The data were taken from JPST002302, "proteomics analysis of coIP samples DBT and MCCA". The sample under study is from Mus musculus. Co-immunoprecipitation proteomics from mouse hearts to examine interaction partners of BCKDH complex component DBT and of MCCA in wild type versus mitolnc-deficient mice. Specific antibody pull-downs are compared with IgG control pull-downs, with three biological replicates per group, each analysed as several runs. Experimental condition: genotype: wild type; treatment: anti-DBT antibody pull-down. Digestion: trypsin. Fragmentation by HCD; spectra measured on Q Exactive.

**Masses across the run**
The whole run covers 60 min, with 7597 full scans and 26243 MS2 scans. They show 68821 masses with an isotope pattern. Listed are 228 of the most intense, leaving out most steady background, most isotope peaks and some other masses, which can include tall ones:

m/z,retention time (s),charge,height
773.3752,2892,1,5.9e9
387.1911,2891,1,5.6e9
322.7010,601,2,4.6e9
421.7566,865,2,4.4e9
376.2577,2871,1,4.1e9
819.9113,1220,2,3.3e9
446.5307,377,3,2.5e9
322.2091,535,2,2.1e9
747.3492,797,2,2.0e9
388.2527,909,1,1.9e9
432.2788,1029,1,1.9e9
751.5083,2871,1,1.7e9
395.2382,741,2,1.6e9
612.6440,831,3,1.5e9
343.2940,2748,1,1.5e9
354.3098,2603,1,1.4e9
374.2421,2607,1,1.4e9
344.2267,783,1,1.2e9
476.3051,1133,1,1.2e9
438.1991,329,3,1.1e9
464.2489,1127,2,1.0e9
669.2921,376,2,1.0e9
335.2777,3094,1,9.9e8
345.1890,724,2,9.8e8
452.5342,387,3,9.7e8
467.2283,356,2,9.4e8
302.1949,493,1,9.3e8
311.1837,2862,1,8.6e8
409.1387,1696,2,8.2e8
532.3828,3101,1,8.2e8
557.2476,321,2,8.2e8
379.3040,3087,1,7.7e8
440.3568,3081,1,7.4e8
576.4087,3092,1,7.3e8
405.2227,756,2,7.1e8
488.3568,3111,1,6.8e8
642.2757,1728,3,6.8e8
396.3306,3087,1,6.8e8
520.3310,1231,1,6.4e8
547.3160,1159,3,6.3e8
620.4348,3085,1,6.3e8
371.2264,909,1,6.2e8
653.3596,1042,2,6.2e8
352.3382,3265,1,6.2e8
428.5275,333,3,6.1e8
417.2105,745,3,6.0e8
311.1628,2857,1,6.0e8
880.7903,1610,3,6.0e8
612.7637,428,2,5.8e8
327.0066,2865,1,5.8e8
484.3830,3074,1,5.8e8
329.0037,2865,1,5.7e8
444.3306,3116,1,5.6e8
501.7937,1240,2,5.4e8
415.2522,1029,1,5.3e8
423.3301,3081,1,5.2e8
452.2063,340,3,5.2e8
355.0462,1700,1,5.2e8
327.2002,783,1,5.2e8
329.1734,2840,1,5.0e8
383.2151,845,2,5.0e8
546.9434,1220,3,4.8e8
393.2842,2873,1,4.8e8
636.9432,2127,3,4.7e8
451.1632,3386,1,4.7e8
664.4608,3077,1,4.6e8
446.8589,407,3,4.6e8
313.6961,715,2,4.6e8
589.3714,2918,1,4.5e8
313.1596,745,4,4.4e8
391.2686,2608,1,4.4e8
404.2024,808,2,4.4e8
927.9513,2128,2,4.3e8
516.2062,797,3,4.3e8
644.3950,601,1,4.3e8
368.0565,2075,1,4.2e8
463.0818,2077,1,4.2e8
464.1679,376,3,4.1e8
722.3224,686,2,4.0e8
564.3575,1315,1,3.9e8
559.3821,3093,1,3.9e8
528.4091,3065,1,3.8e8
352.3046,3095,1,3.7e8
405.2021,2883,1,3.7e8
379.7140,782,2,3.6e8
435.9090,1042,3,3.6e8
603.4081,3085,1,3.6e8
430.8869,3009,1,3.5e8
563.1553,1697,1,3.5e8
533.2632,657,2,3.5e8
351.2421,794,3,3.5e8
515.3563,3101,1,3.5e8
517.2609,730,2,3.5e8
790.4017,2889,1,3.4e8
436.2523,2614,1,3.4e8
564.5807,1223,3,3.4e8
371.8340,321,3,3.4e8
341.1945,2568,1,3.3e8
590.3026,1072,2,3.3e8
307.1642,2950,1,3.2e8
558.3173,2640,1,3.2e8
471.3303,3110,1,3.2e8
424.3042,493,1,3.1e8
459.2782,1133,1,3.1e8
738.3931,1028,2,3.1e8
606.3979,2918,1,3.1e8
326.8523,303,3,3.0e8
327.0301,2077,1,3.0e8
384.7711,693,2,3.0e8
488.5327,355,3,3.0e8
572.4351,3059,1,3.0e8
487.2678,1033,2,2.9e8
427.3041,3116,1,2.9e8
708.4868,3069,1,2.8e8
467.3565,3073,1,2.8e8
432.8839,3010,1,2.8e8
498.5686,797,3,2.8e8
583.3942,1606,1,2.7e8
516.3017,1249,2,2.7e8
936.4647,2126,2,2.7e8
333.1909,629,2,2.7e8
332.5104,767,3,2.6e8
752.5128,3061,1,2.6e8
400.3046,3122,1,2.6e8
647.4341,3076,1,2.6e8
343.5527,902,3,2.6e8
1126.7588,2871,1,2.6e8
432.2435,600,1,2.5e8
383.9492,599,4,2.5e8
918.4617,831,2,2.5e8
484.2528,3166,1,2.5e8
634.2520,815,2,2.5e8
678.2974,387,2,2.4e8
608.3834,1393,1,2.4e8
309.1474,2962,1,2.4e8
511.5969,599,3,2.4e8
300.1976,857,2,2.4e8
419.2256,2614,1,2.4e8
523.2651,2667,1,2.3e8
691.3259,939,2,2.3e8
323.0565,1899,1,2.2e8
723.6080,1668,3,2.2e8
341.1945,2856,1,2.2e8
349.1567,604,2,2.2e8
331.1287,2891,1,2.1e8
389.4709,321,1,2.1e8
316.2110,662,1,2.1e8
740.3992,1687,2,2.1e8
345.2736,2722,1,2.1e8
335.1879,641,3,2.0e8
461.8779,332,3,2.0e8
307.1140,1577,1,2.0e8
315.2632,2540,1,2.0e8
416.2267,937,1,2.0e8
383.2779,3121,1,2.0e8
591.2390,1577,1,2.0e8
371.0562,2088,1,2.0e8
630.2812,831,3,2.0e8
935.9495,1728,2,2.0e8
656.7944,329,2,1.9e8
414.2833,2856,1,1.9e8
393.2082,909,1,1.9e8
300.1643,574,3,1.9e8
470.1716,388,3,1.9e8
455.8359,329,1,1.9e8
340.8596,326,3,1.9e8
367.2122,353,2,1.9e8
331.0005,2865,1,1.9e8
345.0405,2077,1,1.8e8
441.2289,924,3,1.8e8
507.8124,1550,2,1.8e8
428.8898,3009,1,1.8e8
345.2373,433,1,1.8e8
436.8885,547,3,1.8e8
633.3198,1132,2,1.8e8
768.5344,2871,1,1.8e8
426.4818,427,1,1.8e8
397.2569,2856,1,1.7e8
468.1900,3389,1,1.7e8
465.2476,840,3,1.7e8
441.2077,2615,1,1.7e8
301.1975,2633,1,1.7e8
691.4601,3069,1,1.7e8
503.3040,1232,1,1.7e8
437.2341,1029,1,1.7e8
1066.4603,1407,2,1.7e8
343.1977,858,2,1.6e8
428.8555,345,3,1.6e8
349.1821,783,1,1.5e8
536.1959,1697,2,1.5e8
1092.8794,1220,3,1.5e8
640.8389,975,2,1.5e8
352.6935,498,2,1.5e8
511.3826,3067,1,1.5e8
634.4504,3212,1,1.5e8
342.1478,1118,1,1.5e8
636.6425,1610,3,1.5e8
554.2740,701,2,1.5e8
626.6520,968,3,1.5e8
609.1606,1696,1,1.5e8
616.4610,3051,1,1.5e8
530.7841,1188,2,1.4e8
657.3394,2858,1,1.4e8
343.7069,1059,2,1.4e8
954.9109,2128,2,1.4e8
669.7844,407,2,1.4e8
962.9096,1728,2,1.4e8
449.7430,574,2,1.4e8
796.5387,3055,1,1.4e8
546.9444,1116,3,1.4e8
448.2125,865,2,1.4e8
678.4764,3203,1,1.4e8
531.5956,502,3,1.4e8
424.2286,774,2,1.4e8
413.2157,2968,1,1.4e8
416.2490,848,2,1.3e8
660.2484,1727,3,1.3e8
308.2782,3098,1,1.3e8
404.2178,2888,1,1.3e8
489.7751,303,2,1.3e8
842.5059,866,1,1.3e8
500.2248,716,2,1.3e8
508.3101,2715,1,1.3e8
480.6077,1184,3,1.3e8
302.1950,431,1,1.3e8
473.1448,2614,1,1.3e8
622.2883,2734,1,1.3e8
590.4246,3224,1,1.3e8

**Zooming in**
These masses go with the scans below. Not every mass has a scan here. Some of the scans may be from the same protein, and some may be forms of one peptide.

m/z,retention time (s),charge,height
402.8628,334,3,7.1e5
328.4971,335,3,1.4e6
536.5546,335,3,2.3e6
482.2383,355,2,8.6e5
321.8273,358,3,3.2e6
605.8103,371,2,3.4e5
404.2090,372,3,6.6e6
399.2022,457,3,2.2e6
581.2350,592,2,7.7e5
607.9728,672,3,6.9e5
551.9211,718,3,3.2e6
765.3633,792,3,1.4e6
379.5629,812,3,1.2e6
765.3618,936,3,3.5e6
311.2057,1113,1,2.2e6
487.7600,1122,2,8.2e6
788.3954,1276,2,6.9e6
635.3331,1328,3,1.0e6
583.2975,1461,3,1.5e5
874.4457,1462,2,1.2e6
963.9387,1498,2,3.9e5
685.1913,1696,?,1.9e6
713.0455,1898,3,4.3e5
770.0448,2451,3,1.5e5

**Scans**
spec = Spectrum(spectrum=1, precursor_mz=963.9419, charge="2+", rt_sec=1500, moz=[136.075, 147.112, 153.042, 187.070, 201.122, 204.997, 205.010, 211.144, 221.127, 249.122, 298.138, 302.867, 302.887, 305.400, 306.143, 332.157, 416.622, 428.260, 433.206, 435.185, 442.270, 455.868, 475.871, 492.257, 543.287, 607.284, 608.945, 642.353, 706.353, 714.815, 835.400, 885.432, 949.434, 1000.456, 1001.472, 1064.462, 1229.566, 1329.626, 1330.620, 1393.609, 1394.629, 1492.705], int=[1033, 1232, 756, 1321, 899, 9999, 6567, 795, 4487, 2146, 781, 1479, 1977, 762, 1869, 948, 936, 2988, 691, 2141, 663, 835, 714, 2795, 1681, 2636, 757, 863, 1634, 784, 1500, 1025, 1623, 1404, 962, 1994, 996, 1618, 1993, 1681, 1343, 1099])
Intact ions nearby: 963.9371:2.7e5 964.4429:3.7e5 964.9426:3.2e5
Marked peaks:
y4	492.257
y5 +N[Deamidated]	607.284
y6 +V	706.353
y7 +E	835.400
y8 +N	949.434
y9 +D	1064.462
y12 +TDL	1393.609
b2 +TF	249.122
b3 +G	306.143
b4 +E	435.185
y4-CH4SO	428.260
y5-CH4SO	543.287
y6-CH4SO	642.353
y8-CH4SO	885.432
y12-CH4SO	1329.626
a2	221.127
FGEV internal	433.206
y12-CH4SO iso1	1330.620
Peptide: TFGEVTDLDNEVN[Deamidated]GM[Oxidation]LR
Confidence: firm, 99%
Protein: Laminin subunit gamma-1 (Lamc1, P02468)

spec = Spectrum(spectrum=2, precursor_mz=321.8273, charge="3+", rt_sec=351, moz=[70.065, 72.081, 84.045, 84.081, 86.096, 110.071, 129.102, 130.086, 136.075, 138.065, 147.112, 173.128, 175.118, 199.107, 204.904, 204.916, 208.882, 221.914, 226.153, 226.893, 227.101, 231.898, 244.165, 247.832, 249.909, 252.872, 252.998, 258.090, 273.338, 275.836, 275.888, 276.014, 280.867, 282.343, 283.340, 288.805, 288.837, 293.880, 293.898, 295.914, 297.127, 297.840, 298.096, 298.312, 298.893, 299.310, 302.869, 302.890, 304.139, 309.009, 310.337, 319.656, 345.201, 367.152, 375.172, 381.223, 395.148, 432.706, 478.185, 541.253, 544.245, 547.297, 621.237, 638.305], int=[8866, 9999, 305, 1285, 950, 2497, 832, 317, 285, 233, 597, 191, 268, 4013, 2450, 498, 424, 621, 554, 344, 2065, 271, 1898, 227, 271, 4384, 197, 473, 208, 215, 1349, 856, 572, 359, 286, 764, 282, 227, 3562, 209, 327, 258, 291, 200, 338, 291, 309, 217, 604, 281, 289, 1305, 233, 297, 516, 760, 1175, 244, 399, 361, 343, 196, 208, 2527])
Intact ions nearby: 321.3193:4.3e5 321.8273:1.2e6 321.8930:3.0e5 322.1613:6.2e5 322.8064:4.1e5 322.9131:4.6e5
Marked peaks:
y1 +K	147.112
y2 +P	244.165
y3 +H	381.223
y4 +C[Carbamidomethyl]	541.253
y5 +P	638.305
y5 2+	319.656
y7 2+ +PE	432.706
y7 3+	288.805
y1-H2O	129.102
y1-NH3	130.086
y2-H2O	226.153
y6-H2O 2+	375.172
PE-CO internal	199.107
PE internal	227.101
PC[Carbamidomethyl] internal	258.090
C[Carbamidomethyl]H internal	298.096
PC[Carbamidomethyl]H internal	395.148
P immonium	70.065
V immonium	72.081
E-H2O immonium	84.045
K-NH3 immonium	84.081
H immonium	110.071
Peptide: VPEPC[Carbamidomethyl]HPK
Confidence: firm, 99%
Protein: Cornifin-B (Sprr1b, Q62267)

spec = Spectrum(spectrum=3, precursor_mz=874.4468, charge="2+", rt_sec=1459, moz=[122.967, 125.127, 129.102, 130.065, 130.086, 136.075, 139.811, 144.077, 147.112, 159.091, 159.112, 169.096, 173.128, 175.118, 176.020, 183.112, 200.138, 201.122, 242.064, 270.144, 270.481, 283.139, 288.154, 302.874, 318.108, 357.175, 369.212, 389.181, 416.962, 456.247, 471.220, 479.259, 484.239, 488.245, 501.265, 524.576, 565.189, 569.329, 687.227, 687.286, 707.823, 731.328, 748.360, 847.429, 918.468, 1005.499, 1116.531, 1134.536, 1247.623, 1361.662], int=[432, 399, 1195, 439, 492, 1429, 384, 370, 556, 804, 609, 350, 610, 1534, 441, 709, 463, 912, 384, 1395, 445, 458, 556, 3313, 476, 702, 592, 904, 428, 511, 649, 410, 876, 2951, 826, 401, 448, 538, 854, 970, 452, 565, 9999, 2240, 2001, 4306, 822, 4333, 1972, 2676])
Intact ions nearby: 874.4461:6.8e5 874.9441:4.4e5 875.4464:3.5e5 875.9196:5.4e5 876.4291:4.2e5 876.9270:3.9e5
Marked peaks:
y1 +R	175.118
y4 +PTD	488.245
y6 +PY	748.360
y7 +V	847.429
y8 +A	918.468
y9 +S	1005.499
y10 +E	1134.536
y11 +L	1247.623
y12 +N	1361.662
b2 +LS	201.122
b3 +S	288.154
b5 +VN	501.265
y4-NH3	471.220
y6-NH3	731.328
y10-H2O	1116.531
b2-H2O	183.112
b3-H2O	270.144
b4-H2O	369.212
b5-NH3	484.239
a2	173.128
NLE internal	357.175
VNLE internal	456.247
Y immonium	136.075
Peptide: LSSVNLESAVPYPTDR
Confidence: firm, 99%
Protein: Laminin subunit alpha-2 (Lama2, Q60675)

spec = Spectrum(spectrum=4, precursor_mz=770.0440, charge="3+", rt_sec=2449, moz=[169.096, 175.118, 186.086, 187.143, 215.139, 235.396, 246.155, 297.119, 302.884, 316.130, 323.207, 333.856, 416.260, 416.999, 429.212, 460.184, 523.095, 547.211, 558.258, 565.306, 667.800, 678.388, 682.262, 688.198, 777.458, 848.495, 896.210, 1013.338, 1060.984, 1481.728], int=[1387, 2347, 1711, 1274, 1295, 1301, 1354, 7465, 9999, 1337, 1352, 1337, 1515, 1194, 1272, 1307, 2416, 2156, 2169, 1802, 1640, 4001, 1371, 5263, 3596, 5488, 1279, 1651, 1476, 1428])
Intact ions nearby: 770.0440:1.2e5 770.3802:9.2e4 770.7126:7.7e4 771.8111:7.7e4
Marked peaks:
y1 +R	175.118
y5	565.306
y6 +I	678.388
y7 +V	777.458
y8 +A	848.495
b2 +QG	186.086
b3 +Q[Ammonia-loss]	297.119
b4 +Y	460.184
b5 +S	547.211
PM[Oxidation]A internal	316.130
PM[Oxidation]AI internal	429.212
PM[Oxidation]AIE internal	558.258
Peptide: QGQ[Ammonia-loss]YSPM[Oxidation]AIEEQVAVIYAGVR
Confidence: speculative, 15%
Also possible: QGQYSPM[Oxidation]AIEEQ[Ammonia-loss]VAVIYAGVR (speculative, 10%); Q[Ammonia-loss]GQYSPM[Oxidation]AIEEQVAVIYAGVR (speculative, 5%)
Protein: ATP synthase F(1) complex subunit alpha, mitochondrial (Atp5f1a, Q03265), if the peptide is right

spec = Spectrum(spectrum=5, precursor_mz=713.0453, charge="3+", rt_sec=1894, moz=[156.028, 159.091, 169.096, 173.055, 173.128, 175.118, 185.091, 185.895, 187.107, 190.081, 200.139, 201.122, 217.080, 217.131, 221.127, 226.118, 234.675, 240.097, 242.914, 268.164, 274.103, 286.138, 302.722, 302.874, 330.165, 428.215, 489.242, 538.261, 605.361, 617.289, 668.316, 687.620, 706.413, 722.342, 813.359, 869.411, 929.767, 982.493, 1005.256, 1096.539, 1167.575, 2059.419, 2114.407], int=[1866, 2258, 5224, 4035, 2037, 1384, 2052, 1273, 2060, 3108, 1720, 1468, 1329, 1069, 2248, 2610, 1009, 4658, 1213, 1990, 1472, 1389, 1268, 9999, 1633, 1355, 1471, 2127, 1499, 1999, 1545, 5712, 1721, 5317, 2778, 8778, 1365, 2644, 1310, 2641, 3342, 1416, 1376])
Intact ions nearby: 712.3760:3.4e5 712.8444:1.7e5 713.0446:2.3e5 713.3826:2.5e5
Marked peaks: nothing assigned
Peptide: none found

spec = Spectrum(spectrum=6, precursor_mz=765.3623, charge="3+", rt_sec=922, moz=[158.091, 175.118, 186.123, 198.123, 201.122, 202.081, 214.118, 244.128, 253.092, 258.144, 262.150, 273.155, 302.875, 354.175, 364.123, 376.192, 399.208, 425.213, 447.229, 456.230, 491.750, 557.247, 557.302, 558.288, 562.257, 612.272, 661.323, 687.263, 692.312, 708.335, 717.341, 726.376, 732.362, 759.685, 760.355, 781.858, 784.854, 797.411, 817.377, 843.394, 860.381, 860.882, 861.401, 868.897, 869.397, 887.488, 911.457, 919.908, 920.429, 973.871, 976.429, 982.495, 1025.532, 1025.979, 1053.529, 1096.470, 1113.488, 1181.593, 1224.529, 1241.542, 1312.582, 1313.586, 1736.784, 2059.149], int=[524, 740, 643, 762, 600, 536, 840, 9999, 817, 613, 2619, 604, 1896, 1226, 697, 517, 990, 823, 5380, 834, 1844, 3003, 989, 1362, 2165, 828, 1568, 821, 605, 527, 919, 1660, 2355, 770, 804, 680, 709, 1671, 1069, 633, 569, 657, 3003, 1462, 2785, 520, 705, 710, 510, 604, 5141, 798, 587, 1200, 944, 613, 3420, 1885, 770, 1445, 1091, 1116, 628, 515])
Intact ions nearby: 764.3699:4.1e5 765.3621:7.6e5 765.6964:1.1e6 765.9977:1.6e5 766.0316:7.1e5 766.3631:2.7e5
Marked peaks: nothing assigned
Peptide: no confident match

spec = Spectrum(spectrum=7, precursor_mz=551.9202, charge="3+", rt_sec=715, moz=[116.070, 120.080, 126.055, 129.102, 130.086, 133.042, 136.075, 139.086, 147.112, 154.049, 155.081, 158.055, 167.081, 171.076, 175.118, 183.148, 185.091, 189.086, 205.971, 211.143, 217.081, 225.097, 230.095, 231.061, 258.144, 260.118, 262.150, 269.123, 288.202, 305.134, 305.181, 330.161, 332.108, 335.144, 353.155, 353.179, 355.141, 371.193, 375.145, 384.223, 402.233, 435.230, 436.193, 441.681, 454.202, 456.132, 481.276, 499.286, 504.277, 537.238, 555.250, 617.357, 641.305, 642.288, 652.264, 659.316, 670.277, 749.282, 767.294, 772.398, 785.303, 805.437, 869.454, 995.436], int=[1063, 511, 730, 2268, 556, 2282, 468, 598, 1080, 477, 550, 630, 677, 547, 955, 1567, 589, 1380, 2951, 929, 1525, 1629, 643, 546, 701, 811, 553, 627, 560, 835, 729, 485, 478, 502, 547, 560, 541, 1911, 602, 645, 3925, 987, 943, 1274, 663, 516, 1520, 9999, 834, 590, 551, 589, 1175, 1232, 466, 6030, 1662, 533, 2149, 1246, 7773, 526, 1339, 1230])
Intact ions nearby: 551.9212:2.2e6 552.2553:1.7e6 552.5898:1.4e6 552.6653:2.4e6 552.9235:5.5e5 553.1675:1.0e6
Marked peaks:
y1 +K	147.112
y3 +GT	305.181
y4 +P	402.233
y5 +P	499.286
y6 +C[Carbamidomethyl]	659.316
y6 2+	330.161
y7 +L	772.398
y8 +P	869.454
y8 2+	435.230
b2 +HS	225.097
b3 +Q	353.155
b4 +T	454.202
b5 +T	555.250
b6 +D	670.277
b7 +D	785.303
b8 2+ +P	441.681
b9 +L	995.436
y1-H2O	129.102
y1-NH3	130.086
y2-NH3 2+	116.070
y4-H2O	384.223
y5-H2O	481.276
y6-H2O	641.305
y6-NH3	642.288
b3-H2O	335.144
b4-H2O	436.193
b5-H2O	537.238
b5-H2O 2+	269.123
b6-H2O	652.264
b7-H2O	767.294
PG internal	155.081
PL-CO internal	183.148
TD-CO internal	189.086
PL internal	211.143
TD internal	217.081
DD internal	231.061
TDD internal	332.108
PPGT internal	353.179
C[Carbamidomethyl]PP internal	355.141
C(cam) immonium	133.042
Peptide: HSQTTDDPLC[Carbamidomethyl]PPGTK
Confidence: firm, 99%
Protein: Collagen alpha-1(IV) chain (Col4a1, P02463)

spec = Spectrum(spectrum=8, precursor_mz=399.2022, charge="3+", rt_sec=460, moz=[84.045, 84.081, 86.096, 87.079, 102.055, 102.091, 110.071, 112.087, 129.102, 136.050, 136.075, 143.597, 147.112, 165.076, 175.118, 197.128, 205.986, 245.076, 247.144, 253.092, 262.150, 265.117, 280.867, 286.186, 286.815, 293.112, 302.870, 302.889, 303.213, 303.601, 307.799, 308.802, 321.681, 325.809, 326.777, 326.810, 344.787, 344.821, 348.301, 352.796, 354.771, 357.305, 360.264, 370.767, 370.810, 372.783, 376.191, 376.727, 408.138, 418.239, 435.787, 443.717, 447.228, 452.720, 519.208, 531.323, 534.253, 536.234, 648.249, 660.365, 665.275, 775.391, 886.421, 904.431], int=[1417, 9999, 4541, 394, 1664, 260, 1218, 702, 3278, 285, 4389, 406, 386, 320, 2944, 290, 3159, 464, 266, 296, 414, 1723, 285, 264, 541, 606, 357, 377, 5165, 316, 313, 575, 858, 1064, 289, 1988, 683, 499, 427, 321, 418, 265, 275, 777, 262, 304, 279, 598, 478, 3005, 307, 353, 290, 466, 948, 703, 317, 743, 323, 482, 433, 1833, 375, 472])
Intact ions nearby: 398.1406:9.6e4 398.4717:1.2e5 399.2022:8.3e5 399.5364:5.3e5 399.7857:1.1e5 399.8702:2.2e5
Marked peaks:
y1 +R	175.118
y2 +K	303.213
y3 +N[Deamidated]	418.239
y4 +I	531.323
y5 +E	660.365
y6 +D	775.391
y7 +E	904.431
y7 2+	452.720
y8 2+ +Y	534.253
b4	536.234
b5 +E	665.275
y2-NH3	286.186
y2-NH3 2+	143.597
y5-H2O 2+	321.681
y7-H2O	886.421
y7-H2O 2+	443.717
b4-NH3	519.208
b5-NH3	648.249
ED internal	245.076
YE-CO internal	265.117
YE internal	293.112
YED internal	408.138
E-H2O immonium	84.045
K-NH3 immonium	84.081
L/I immonium	86.096
E immonium	102.055
R-NH3 immonium	112.087
Y immonium	136.075
Peptide: KYEDEIN[Deamidated]KR
Confidence: firm, 99%
Protein: Keratin, type II cytoskeletal 1 (KRT1, P04264, Homo sapiens) (or a close relative), a common contaminant

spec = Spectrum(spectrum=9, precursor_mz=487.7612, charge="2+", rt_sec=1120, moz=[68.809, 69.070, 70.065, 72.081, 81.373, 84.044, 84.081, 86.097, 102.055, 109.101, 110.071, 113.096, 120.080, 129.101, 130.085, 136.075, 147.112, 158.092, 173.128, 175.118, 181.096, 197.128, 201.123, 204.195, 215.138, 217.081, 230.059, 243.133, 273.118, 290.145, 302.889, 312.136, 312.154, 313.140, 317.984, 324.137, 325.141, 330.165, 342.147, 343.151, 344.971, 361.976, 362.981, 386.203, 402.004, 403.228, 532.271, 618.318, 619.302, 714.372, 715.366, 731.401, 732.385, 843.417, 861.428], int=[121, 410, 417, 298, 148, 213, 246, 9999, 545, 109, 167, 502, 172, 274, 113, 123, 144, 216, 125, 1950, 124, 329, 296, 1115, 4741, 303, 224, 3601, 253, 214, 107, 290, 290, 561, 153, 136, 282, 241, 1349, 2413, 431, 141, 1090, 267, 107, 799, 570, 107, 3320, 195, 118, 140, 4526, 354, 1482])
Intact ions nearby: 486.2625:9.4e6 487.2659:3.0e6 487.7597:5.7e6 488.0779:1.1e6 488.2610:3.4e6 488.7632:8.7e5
Marked peaks:
y1 +R	175.118
y2 +N[Deamidated]	290.145
y3 +L	403.228
y4 +E	532.271
y5 +S	619.302
y6 +I	732.385
y7 +E	861.428
b2 +IE	243.133
y1-NH3	158.092
y2-NH3	273.118
y3-NH3	386.203
y6-H2O	714.372
y6-NH3	715.366
y7-H2O	843.417
a2	215.138
IS-CO internal	173.128
IS internal	201.123
SE internal	217.081
EIS-H2O internal	312.154
EIS internal	330.165
E-H2O immonium	84.044
L/I immonium	86.097
E immonium	102.055
Peptide: IEISELN[Deamidated]R
Confidence: firm, 99%
Protein: Keratin, type II cytoskeletal 1 (KRT1, P04264, Homo sapiens) (or a close relative), a common contaminant

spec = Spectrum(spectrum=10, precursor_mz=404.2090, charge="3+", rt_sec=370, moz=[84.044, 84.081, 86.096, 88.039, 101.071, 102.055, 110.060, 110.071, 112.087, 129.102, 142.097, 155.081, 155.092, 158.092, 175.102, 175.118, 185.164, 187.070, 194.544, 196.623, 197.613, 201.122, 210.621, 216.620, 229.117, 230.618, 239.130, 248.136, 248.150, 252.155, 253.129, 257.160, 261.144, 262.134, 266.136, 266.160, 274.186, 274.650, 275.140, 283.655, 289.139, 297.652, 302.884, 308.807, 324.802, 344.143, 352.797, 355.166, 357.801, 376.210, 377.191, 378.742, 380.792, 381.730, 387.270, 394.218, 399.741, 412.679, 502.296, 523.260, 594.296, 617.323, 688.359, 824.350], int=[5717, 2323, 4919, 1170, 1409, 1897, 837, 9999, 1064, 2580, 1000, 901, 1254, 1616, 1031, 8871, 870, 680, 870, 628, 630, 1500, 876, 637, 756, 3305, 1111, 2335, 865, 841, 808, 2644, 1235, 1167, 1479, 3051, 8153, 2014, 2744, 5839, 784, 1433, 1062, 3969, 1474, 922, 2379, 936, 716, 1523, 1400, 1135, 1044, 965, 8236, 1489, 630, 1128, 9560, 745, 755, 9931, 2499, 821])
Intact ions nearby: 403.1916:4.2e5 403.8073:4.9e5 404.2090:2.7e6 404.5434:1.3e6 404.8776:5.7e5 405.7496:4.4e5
Marked peaks:
y1 +R	175.118
y2 +V	274.186
y3 +I	387.270
y4 +D	502.296
y5 +D	617.323
y6 +A	688.359
b2 +HK	266.160
b3 +Q	394.218
b3 2+	197.613
b4 +E	523.260
b4 2+	262.134
b5 +A	594.296
b5 2+	297.652
b6 2+ +D	355.166
b7 +D	824.350
b7 2+	412.679
y1-NH3	158.092
y2-NH3	257.160
b2-H2O	248.150
b3-H2O	376.210
b3-NH3	377.191
b4-H2O 2+	253.129
b5-NH3 2+	289.139
AD internal	187.070
DI-CO internal	201.122
DI internal	229.117
DDI internal	344.143
E-H2O immonium	84.044
K-NH3 immonium	84.081
L/I immonium	86.096
D immonium	88.039
Q immonium	101.071
E immonium	102.055
H immonium	110.071
R-NH3 immonium	112.087
Peptide: HKQEADDIVR
Confidence: firm, 99%
Protein: Laminin subunit gamma-1 (Lamc1, P02468)

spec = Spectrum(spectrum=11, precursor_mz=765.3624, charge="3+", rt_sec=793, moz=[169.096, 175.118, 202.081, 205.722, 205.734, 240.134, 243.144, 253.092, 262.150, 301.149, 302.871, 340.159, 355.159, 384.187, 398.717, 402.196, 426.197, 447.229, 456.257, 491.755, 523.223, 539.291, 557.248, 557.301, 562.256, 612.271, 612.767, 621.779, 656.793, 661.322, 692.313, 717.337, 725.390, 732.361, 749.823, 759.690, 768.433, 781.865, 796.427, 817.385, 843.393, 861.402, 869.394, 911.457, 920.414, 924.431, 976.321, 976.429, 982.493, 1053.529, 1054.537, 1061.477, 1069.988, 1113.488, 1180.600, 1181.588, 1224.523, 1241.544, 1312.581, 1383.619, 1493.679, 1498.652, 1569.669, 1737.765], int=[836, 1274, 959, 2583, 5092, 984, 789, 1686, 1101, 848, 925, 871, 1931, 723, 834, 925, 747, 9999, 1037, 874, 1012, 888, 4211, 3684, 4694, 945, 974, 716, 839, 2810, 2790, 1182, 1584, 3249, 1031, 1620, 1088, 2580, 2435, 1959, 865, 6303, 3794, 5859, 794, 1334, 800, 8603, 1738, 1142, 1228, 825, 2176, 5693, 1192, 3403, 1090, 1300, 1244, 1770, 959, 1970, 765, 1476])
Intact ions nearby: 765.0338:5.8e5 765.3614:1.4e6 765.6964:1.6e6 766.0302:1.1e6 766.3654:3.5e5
Marked peaks: nothing assigned
Peptide: no reliable match

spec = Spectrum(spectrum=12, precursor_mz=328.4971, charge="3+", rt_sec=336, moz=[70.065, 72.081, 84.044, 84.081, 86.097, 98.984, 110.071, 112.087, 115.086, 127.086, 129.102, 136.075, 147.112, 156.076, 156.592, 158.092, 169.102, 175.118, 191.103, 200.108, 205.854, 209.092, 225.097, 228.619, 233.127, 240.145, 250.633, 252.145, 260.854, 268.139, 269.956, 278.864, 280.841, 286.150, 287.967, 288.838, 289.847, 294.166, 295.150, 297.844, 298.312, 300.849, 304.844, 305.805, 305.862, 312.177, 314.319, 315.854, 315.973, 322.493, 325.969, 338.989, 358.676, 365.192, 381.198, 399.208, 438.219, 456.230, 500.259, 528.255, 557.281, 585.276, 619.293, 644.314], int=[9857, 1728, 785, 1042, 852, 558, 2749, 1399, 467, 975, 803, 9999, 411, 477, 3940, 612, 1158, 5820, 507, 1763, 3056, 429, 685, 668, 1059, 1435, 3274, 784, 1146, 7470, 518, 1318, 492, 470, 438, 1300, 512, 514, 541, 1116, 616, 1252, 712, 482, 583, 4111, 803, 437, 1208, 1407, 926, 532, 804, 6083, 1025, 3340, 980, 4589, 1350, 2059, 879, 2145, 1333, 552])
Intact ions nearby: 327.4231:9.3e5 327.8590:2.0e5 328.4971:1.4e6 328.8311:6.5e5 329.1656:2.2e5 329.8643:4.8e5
Marked peaks:
y1 +R	175.118
y2 +H	312.177
y2 2+	156.592
y3 +S	399.208
y3 2+	200.108
y4 +G	456.230
y4 2+	228.619
y5 +Y	619.293
y6 2+ +P	358.676
b2 +[Gln->pyro-Glu]-QR	268.139
b3 +P	365.192
b4 +Y	528.255
b5 +G	585.276
y1-NH3	158.092
y2-H2O	294.166
y2-NH3	295.150
y3-H2O	381.198
y3-H2O 2+	191.103
y4-H2O	438.219
a1	84.044
a2	240.145
a4	500.259
a5	557.281
parent-H2O 3+	322.493
SH internal	225.097
P immonium	70.065
H immonium	110.071
R-NH3 immonium	112.087
Y immonium	136.075
Peptide: [Gln->pyro-Glu]-QRPYGSHR
Confidence: firm, 99%
Protein: Desmoplakin (Dsp, E9Q557)

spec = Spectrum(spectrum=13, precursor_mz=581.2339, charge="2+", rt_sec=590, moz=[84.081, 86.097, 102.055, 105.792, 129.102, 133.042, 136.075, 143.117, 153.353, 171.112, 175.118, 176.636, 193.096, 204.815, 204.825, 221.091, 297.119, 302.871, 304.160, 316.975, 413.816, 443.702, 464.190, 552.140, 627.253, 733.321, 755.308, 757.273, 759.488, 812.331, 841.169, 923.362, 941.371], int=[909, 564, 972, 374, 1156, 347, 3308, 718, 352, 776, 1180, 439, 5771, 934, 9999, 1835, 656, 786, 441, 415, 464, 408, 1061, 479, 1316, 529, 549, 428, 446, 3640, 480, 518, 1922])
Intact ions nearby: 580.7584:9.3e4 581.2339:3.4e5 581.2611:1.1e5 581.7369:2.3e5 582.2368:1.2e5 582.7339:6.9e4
Marked peaks:
y1 +R	175.118
y2 +E	304.160
y3 +C[Carbamidomethyl]	464.190
y4 +Y	627.253
y5 +Q	755.308
y6 +G	812.331
y7 +E	941.371
b2 +GY	221.091
y7-H2O	923.362
a2	193.096
E immonium	102.055
C(cam) immonium	133.042
Y immonium	136.075
Peptide: GYEGQYC[Carbamidomethyl]ER
Confidence: firm, 99%
Protein: Laminin subunit alpha-2 (Lama2, Q60675) (or a close relative)

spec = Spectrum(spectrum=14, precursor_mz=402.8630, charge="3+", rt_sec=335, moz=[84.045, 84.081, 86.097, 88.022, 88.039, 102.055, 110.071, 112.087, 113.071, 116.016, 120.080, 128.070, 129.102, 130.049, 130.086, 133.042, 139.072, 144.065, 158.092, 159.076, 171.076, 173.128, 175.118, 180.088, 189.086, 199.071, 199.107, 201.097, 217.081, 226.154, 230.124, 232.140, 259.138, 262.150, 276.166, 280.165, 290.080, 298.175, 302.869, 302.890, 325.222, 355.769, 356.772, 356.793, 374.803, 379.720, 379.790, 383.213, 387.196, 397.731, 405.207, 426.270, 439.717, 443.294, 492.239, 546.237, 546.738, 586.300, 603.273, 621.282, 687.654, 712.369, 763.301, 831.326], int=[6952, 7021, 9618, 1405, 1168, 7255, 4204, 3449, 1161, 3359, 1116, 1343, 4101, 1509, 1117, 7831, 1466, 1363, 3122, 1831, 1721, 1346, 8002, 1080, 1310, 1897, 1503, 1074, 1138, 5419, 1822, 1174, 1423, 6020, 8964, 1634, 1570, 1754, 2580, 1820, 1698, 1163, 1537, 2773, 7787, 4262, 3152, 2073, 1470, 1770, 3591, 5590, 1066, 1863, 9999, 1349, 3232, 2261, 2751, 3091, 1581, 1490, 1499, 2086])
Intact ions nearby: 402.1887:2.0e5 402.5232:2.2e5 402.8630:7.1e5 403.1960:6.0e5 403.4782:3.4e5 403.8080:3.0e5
Marked peaks:
y1 +R	175.118
y2 +T	276.166
y3 +E	405.207
y4 +S	492.239
y5 +E	621.282
b2 +KP	226.154
b4 +TV	426.270
b5 +C[Carbamidomethyl]	586.300
y1-NH3	158.092
y2-NH3	259.138
y3-H2O	387.196
y5-H2O	603.273
y6-H2O	763.301
PTV-H2O internal	280.165
PTV internal	298.175
E-H2O immonium	84.045
K-NH3 immonium	84.081
E immonium	102.055
R-NH3 immonium	112.087
C(cam) immonium	133.042
Peptide: KPTVC[Carbamidomethyl]ESETR
Confidence: firm, 99%
Protein: Striated muscle-specific serine/threonine-protein kinase (Speg, Q62407)

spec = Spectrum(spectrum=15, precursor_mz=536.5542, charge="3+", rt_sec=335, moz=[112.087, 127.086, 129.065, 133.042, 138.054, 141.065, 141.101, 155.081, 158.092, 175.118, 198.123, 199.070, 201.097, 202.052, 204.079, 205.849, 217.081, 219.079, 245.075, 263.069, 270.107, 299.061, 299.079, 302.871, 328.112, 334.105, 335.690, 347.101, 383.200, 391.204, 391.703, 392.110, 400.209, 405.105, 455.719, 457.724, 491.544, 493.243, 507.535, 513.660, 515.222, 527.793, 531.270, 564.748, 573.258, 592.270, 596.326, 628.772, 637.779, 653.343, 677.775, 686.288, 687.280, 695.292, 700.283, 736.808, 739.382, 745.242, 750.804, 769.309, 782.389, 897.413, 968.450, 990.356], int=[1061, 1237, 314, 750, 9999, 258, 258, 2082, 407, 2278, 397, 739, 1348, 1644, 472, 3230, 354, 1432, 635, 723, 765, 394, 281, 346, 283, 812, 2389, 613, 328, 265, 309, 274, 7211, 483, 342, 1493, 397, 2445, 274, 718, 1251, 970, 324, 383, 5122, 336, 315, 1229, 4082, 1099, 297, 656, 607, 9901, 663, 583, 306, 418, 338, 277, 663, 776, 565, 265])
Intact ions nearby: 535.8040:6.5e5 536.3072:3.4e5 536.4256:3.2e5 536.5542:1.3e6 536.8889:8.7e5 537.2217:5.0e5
Marked peaks:
y1 +R	175.118
y6 2+	335.690
y7 2+ +E	400.209
y8 2+ +D	457.724
y9 2+ +A	493.243
y10 2+ +C[Carbamidomethyl]	573.258
y11 2+ +E	637.779
y12 2+ +D	695.292
b2 +AM[Oxidation]	219.079
b3 +D	334.105
y1-NH3	158.092
y3-NH3	383.200
y5-NH3	596.326
y6-NH3	653.343
y7-NH3	782.389
y7-H2O 2+	391.204
y8-NH3	897.413
y9-NH3	968.450
y10-NH3 2+	564.748
y11-H2O 2+	628.772
y12-H2O 2+	686.288
b2-CH4SO	155.081
b3-CH4SO	270.107
b7-CH4SO	745.242
parent-CH4SO 3+	515.222
DE-CO internal	217.081
DE internal	245.075
M[Oxidation]D internal	263.069
C[Carbamidomethyl]AD internal	347.101
M[Oxidation]DE internal	392.110
DEC[Carbamidomethyl] internal	405.105
R-NH3 immonium	112.087
C(cam) immonium	133.042
Peptide: AM[Oxidation]DEC[Carbamidomethyl]ADEGGRPQR
Confidence: firm, 99%
Protein: Laminin subunit gamma-1 (Lamc1, P02468)

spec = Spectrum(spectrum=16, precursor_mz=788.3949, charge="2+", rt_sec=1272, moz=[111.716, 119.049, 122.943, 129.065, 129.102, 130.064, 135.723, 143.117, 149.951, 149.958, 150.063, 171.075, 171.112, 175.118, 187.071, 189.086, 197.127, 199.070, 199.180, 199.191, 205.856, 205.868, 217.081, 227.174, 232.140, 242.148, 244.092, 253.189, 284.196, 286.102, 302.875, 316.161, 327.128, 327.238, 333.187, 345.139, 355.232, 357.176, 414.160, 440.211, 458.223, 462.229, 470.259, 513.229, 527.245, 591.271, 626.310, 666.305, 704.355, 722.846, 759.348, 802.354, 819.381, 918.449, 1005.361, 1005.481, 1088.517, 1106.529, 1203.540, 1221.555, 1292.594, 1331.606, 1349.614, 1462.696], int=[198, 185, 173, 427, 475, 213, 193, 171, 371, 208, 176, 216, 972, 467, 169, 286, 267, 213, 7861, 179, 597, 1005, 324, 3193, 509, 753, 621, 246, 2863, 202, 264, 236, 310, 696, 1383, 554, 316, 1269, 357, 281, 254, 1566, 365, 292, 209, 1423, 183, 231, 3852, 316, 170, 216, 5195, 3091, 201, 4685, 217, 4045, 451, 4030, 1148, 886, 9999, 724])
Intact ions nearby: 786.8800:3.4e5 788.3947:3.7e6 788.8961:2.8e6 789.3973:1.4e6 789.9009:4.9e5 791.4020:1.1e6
Marked peaks:
y1 +R	175.118
y2 +G	232.140
y3 +T	333.187
y4 +E	462.229
y5 +E	591.271
y6 +L	704.355
y7 +D	819.381
y8 +V	918.449
y9 +S	1005.481
y10 +T	1106.529
y11 +D	1221.555
y12 +A	1292.594
y13 +G	1349.614
y14 +L	1462.696
b2 +IL	227.174
b3 +G	284.196
b4 +A	355.232
b5 +D	470.259
y3-NH3	316.161
y7-NH3	802.354
y10-H2O	1088.517
y11-H2O	1203.540
y13-H2O	1331.606
y13-H2O 2+	666.305
y14-H2O 2+	722.846
a2	199.180
a4	327.238
GA internal	129.065
LG-CO internal	143.117
TS-H2O internal	171.075
LG internal	171.112
AD internal	187.071
TS internal	189.086
DT-H2O internal	199.070
DT internal	217.081
LGA internal	242.148
GAD internal	244.092
GADT internal	345.139
LGAD internal	357.176
Peptide: ILGADTSVDLEETGR
Confidence: firm, 99%
Protein: ATP synthase F(1) complex subunit alpha, mitochondrial (Atp5f1a, Q03265)

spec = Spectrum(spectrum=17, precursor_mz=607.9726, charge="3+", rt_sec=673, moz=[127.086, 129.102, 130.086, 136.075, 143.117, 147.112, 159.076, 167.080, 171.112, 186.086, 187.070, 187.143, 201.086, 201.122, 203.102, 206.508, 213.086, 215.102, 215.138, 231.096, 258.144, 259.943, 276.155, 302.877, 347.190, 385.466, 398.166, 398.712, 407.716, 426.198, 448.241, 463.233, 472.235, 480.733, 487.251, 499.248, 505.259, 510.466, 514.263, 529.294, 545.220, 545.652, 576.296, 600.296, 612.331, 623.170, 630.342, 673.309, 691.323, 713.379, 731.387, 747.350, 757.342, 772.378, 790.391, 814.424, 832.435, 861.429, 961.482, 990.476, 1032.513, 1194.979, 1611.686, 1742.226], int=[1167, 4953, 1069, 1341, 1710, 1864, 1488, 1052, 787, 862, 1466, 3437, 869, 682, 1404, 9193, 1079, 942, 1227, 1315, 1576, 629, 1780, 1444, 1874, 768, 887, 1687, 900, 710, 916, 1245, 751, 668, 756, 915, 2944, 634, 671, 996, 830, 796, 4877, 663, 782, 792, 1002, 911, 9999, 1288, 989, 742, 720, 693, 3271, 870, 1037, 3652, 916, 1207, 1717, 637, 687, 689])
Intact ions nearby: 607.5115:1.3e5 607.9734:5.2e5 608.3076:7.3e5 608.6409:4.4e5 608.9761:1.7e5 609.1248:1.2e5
Marked peaks:
y1 +K	147.112
y2 +E	276.155
y3 +A	347.190
y4 +T	448.241
y5 +G	505.259
y6 +A	576.296
y7 +D	691.323
y8 +V	790.391
y9 +A	861.429
y10 +E	990.476
b2 +TL	215.138
b5 +KGE	529.294
b6 +T	630.342
b7 +T	731.387
b8 +T	832.435
b9 +E	961.482
b10 +A	1032.513
y1-H2O	129.102
y1-NH3	130.086
y2-H2O	258.144
y5-H2O	487.251
y7-H2O	673.309
y8-H2O	772.378
b6-H2O	612.331
b7-H2O	713.379
b8-H2O	814.424
b8-H2O 2+	407.716
b9-H2O 2+	472.235
a2	187.143
AV-CO internal	143.117
GT internal	159.076
AV internal	171.112
GE internal	187.070
EA internal	201.086
TT internal	203.102
ET-H2O internal	213.086
VD internal	215.102
ET internal	231.096
Peptide: TLKGETTTEAVDAGTAEK
Confidence: fair, 75%

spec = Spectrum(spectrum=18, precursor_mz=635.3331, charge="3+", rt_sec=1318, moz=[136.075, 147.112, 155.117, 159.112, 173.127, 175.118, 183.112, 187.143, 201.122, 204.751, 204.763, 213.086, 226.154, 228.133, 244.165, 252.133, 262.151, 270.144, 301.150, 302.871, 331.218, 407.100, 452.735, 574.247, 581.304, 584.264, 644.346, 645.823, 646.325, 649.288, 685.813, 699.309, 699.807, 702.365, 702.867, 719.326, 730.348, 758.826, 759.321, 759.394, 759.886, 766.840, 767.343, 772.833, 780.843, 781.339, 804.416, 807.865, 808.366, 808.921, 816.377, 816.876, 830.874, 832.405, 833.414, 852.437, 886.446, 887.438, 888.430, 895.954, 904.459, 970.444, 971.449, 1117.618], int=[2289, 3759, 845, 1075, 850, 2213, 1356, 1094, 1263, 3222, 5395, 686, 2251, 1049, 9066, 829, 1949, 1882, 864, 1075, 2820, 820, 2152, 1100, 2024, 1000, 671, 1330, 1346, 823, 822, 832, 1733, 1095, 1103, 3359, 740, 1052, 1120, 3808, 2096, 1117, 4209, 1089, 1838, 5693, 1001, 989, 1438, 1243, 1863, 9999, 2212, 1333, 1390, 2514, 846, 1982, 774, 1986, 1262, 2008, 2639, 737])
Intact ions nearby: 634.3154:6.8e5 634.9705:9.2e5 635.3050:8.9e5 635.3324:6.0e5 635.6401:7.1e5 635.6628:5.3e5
Compared with scan 3, the neutral mass is about 156.10 Da heavier. Recurring here: scan 3's b2 and y1. Shifted by that mass: that scan's y4 to 644.346 (y5 here), y6 to 904.459 (y7 here).
Marked peaks:
y1 +R	175.118
y2 +R	331.218
y5 +PTD	644.346
y7 +PY	904.459
y7 2+	452.735
y10 2+ +SAV	581.304
y11 2+ +E	645.823
y12 2+ +L	702.365
y13 2+ +N	759.394
y14 2+ +V	808.921
y15 2+ +S	852.437
y16 2+ +S	895.954
b2 +LS	201.122
y7-H2O	886.446
y7-NH3	887.438
b2-H2O	183.112
b3-H2O	270.144
a2	173.127
SVN internal	301.150
PYPTD internal	574.247
PYPTDR internal	730.348
Y immonium	136.075
y11 2+ iso1	646.325
y12 2+ iso1	702.867
Peptide: LSSVNLESAVPYPTDRR
Confidence: firm, 99%
Protein: Laminin subunit alpha-2 (Lama2, Q60675)

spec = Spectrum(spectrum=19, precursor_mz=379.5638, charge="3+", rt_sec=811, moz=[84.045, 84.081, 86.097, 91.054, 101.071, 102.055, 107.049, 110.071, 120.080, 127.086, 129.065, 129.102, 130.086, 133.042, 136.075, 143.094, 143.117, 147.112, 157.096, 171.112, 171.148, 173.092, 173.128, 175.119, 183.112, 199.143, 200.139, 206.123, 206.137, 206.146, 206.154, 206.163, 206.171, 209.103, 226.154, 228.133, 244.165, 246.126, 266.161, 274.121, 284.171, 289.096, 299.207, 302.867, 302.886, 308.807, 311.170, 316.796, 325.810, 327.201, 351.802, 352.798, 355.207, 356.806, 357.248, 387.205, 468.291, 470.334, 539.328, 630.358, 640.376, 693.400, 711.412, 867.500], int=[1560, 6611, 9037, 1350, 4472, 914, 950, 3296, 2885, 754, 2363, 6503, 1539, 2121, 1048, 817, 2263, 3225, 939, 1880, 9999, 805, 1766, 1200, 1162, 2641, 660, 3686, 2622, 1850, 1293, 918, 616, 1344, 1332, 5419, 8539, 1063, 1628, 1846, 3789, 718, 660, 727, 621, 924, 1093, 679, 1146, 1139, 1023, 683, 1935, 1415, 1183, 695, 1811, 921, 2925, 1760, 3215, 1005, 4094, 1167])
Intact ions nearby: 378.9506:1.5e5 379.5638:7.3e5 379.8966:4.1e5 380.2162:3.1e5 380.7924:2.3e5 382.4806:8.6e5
Marked peaks:
y1 +K	147.112
y2 +H	284.171
y3 +A	355.207
y4 +L	468.291
y5 +A	539.328
y6 +T	640.376
y7 +A	711.412
y9 +GV	867.500
b2 +VV	199.143
b4 +AG	327.201
y1-H2O	129.102
y1-NH3	130.086
y2-H2O	266.161
y7-H2O	693.400
a2	171.148
a4	299.207
VAG internal	228.133
K-NH3 immonium	84.081
L/I immonium	86.097
H immonium	110.071
Peptide: VVAGVATALAHK
Confidence: firm, 99%
Protein: Hemoglobin subunit beta-2 (Hbb-b2, P02089) (or a close relative)
Apparently also in the isolation window: GAC[Carbamidomethyl]LLPK, 2+, precursor 379.71. Ions: b2 129.065, y2 244.165, b3 289.096, y3 357.248, y4 470.334, y5 630.358

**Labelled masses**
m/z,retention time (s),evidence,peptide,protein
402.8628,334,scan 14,KPTVC[Carbamidomethyl]ESETR,Speg
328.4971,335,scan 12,[Gln->pyro-Glu]-QRPYGSHR,Dsp
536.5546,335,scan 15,AM[Oxidation]DEC[Carbamidomethyl]ADEGGRPQR,Lamc1
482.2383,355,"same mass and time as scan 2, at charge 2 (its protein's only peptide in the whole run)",VPEPC[Carbamidomethyl]HPK,Sprr1b (rests on one peptide)
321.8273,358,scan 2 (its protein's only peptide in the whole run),VPEPC[Carbamidomethyl]HPK,Sprr1b (rests on one peptide)
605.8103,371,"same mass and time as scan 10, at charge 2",HKQEADDIVR,Lamc1
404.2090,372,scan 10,HKQEADDIVR,Lamc1
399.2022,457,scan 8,KYEDEIN[Deamidated]KR,"KRT1 of Homo sapiens (or a close relative), a contaminant"
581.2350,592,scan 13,GYEGQYC[Carbamidomethyl]ER,Lama2 (or a close relative)
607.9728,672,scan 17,TLKGETTTEAVDAGTAEK (uncertain),-
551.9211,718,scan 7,HSQTTDDPLC[Carbamidomethyl]PPGTK,Col4a1
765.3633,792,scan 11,unlabelled,-
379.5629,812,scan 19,VVAGVATALAHK,Hbb-b2 (or a close relative)
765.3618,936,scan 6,unlabelled,-
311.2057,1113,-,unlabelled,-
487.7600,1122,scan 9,IEISELN[Deamidated]R,"KRT1 of Homo sapiens (or a close relative), a contaminant"
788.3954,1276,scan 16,ILGADTSVDLEETGR,Atp5f1a
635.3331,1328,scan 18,LSSVNLESAVPYPTDRR,Lama2
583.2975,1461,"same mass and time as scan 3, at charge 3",LSSVNLESAVPYPTDR,Lama2
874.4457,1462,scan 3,LSSVNLESAVPYPTDR,Lama2
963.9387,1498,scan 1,TFGEVTDLDNEVN[Deamidated]GM[Oxidation]LR,Lamc1
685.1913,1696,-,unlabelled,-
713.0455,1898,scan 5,unlabelled,-
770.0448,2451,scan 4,QGQ[Ammonia-loss]YSPM[Oxidation]AIEEQVAVIYAGVR (only a guess),"Atp5f1a, if the peptide is right"

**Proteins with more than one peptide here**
- Scans 1, 10 and 15: 3 peptides of Laminin subunit gamma-1 (Lamc1, P02468). These scans cover residues 34-47, 1188-1197 and 1448-1464 of its 1607 residues.
- Scans 3, 13 and 18: 3 peptides of Laminin subunit alpha-2 (Lama2, Q60675). These scans cover residues 696-712 and 1496-1504 of its 3118 residues. 1 of the peptides could also come from a close relative.
- Scans 8 and 9: 2 peptides of Keratin, type II cytoskeletal 1 (KRT1, P04264, Homo sapiens), a common contaminant. These scans cover residues 269-277 and 396-403 of its 644 residues. 1 of the peptides could also come from a close relative.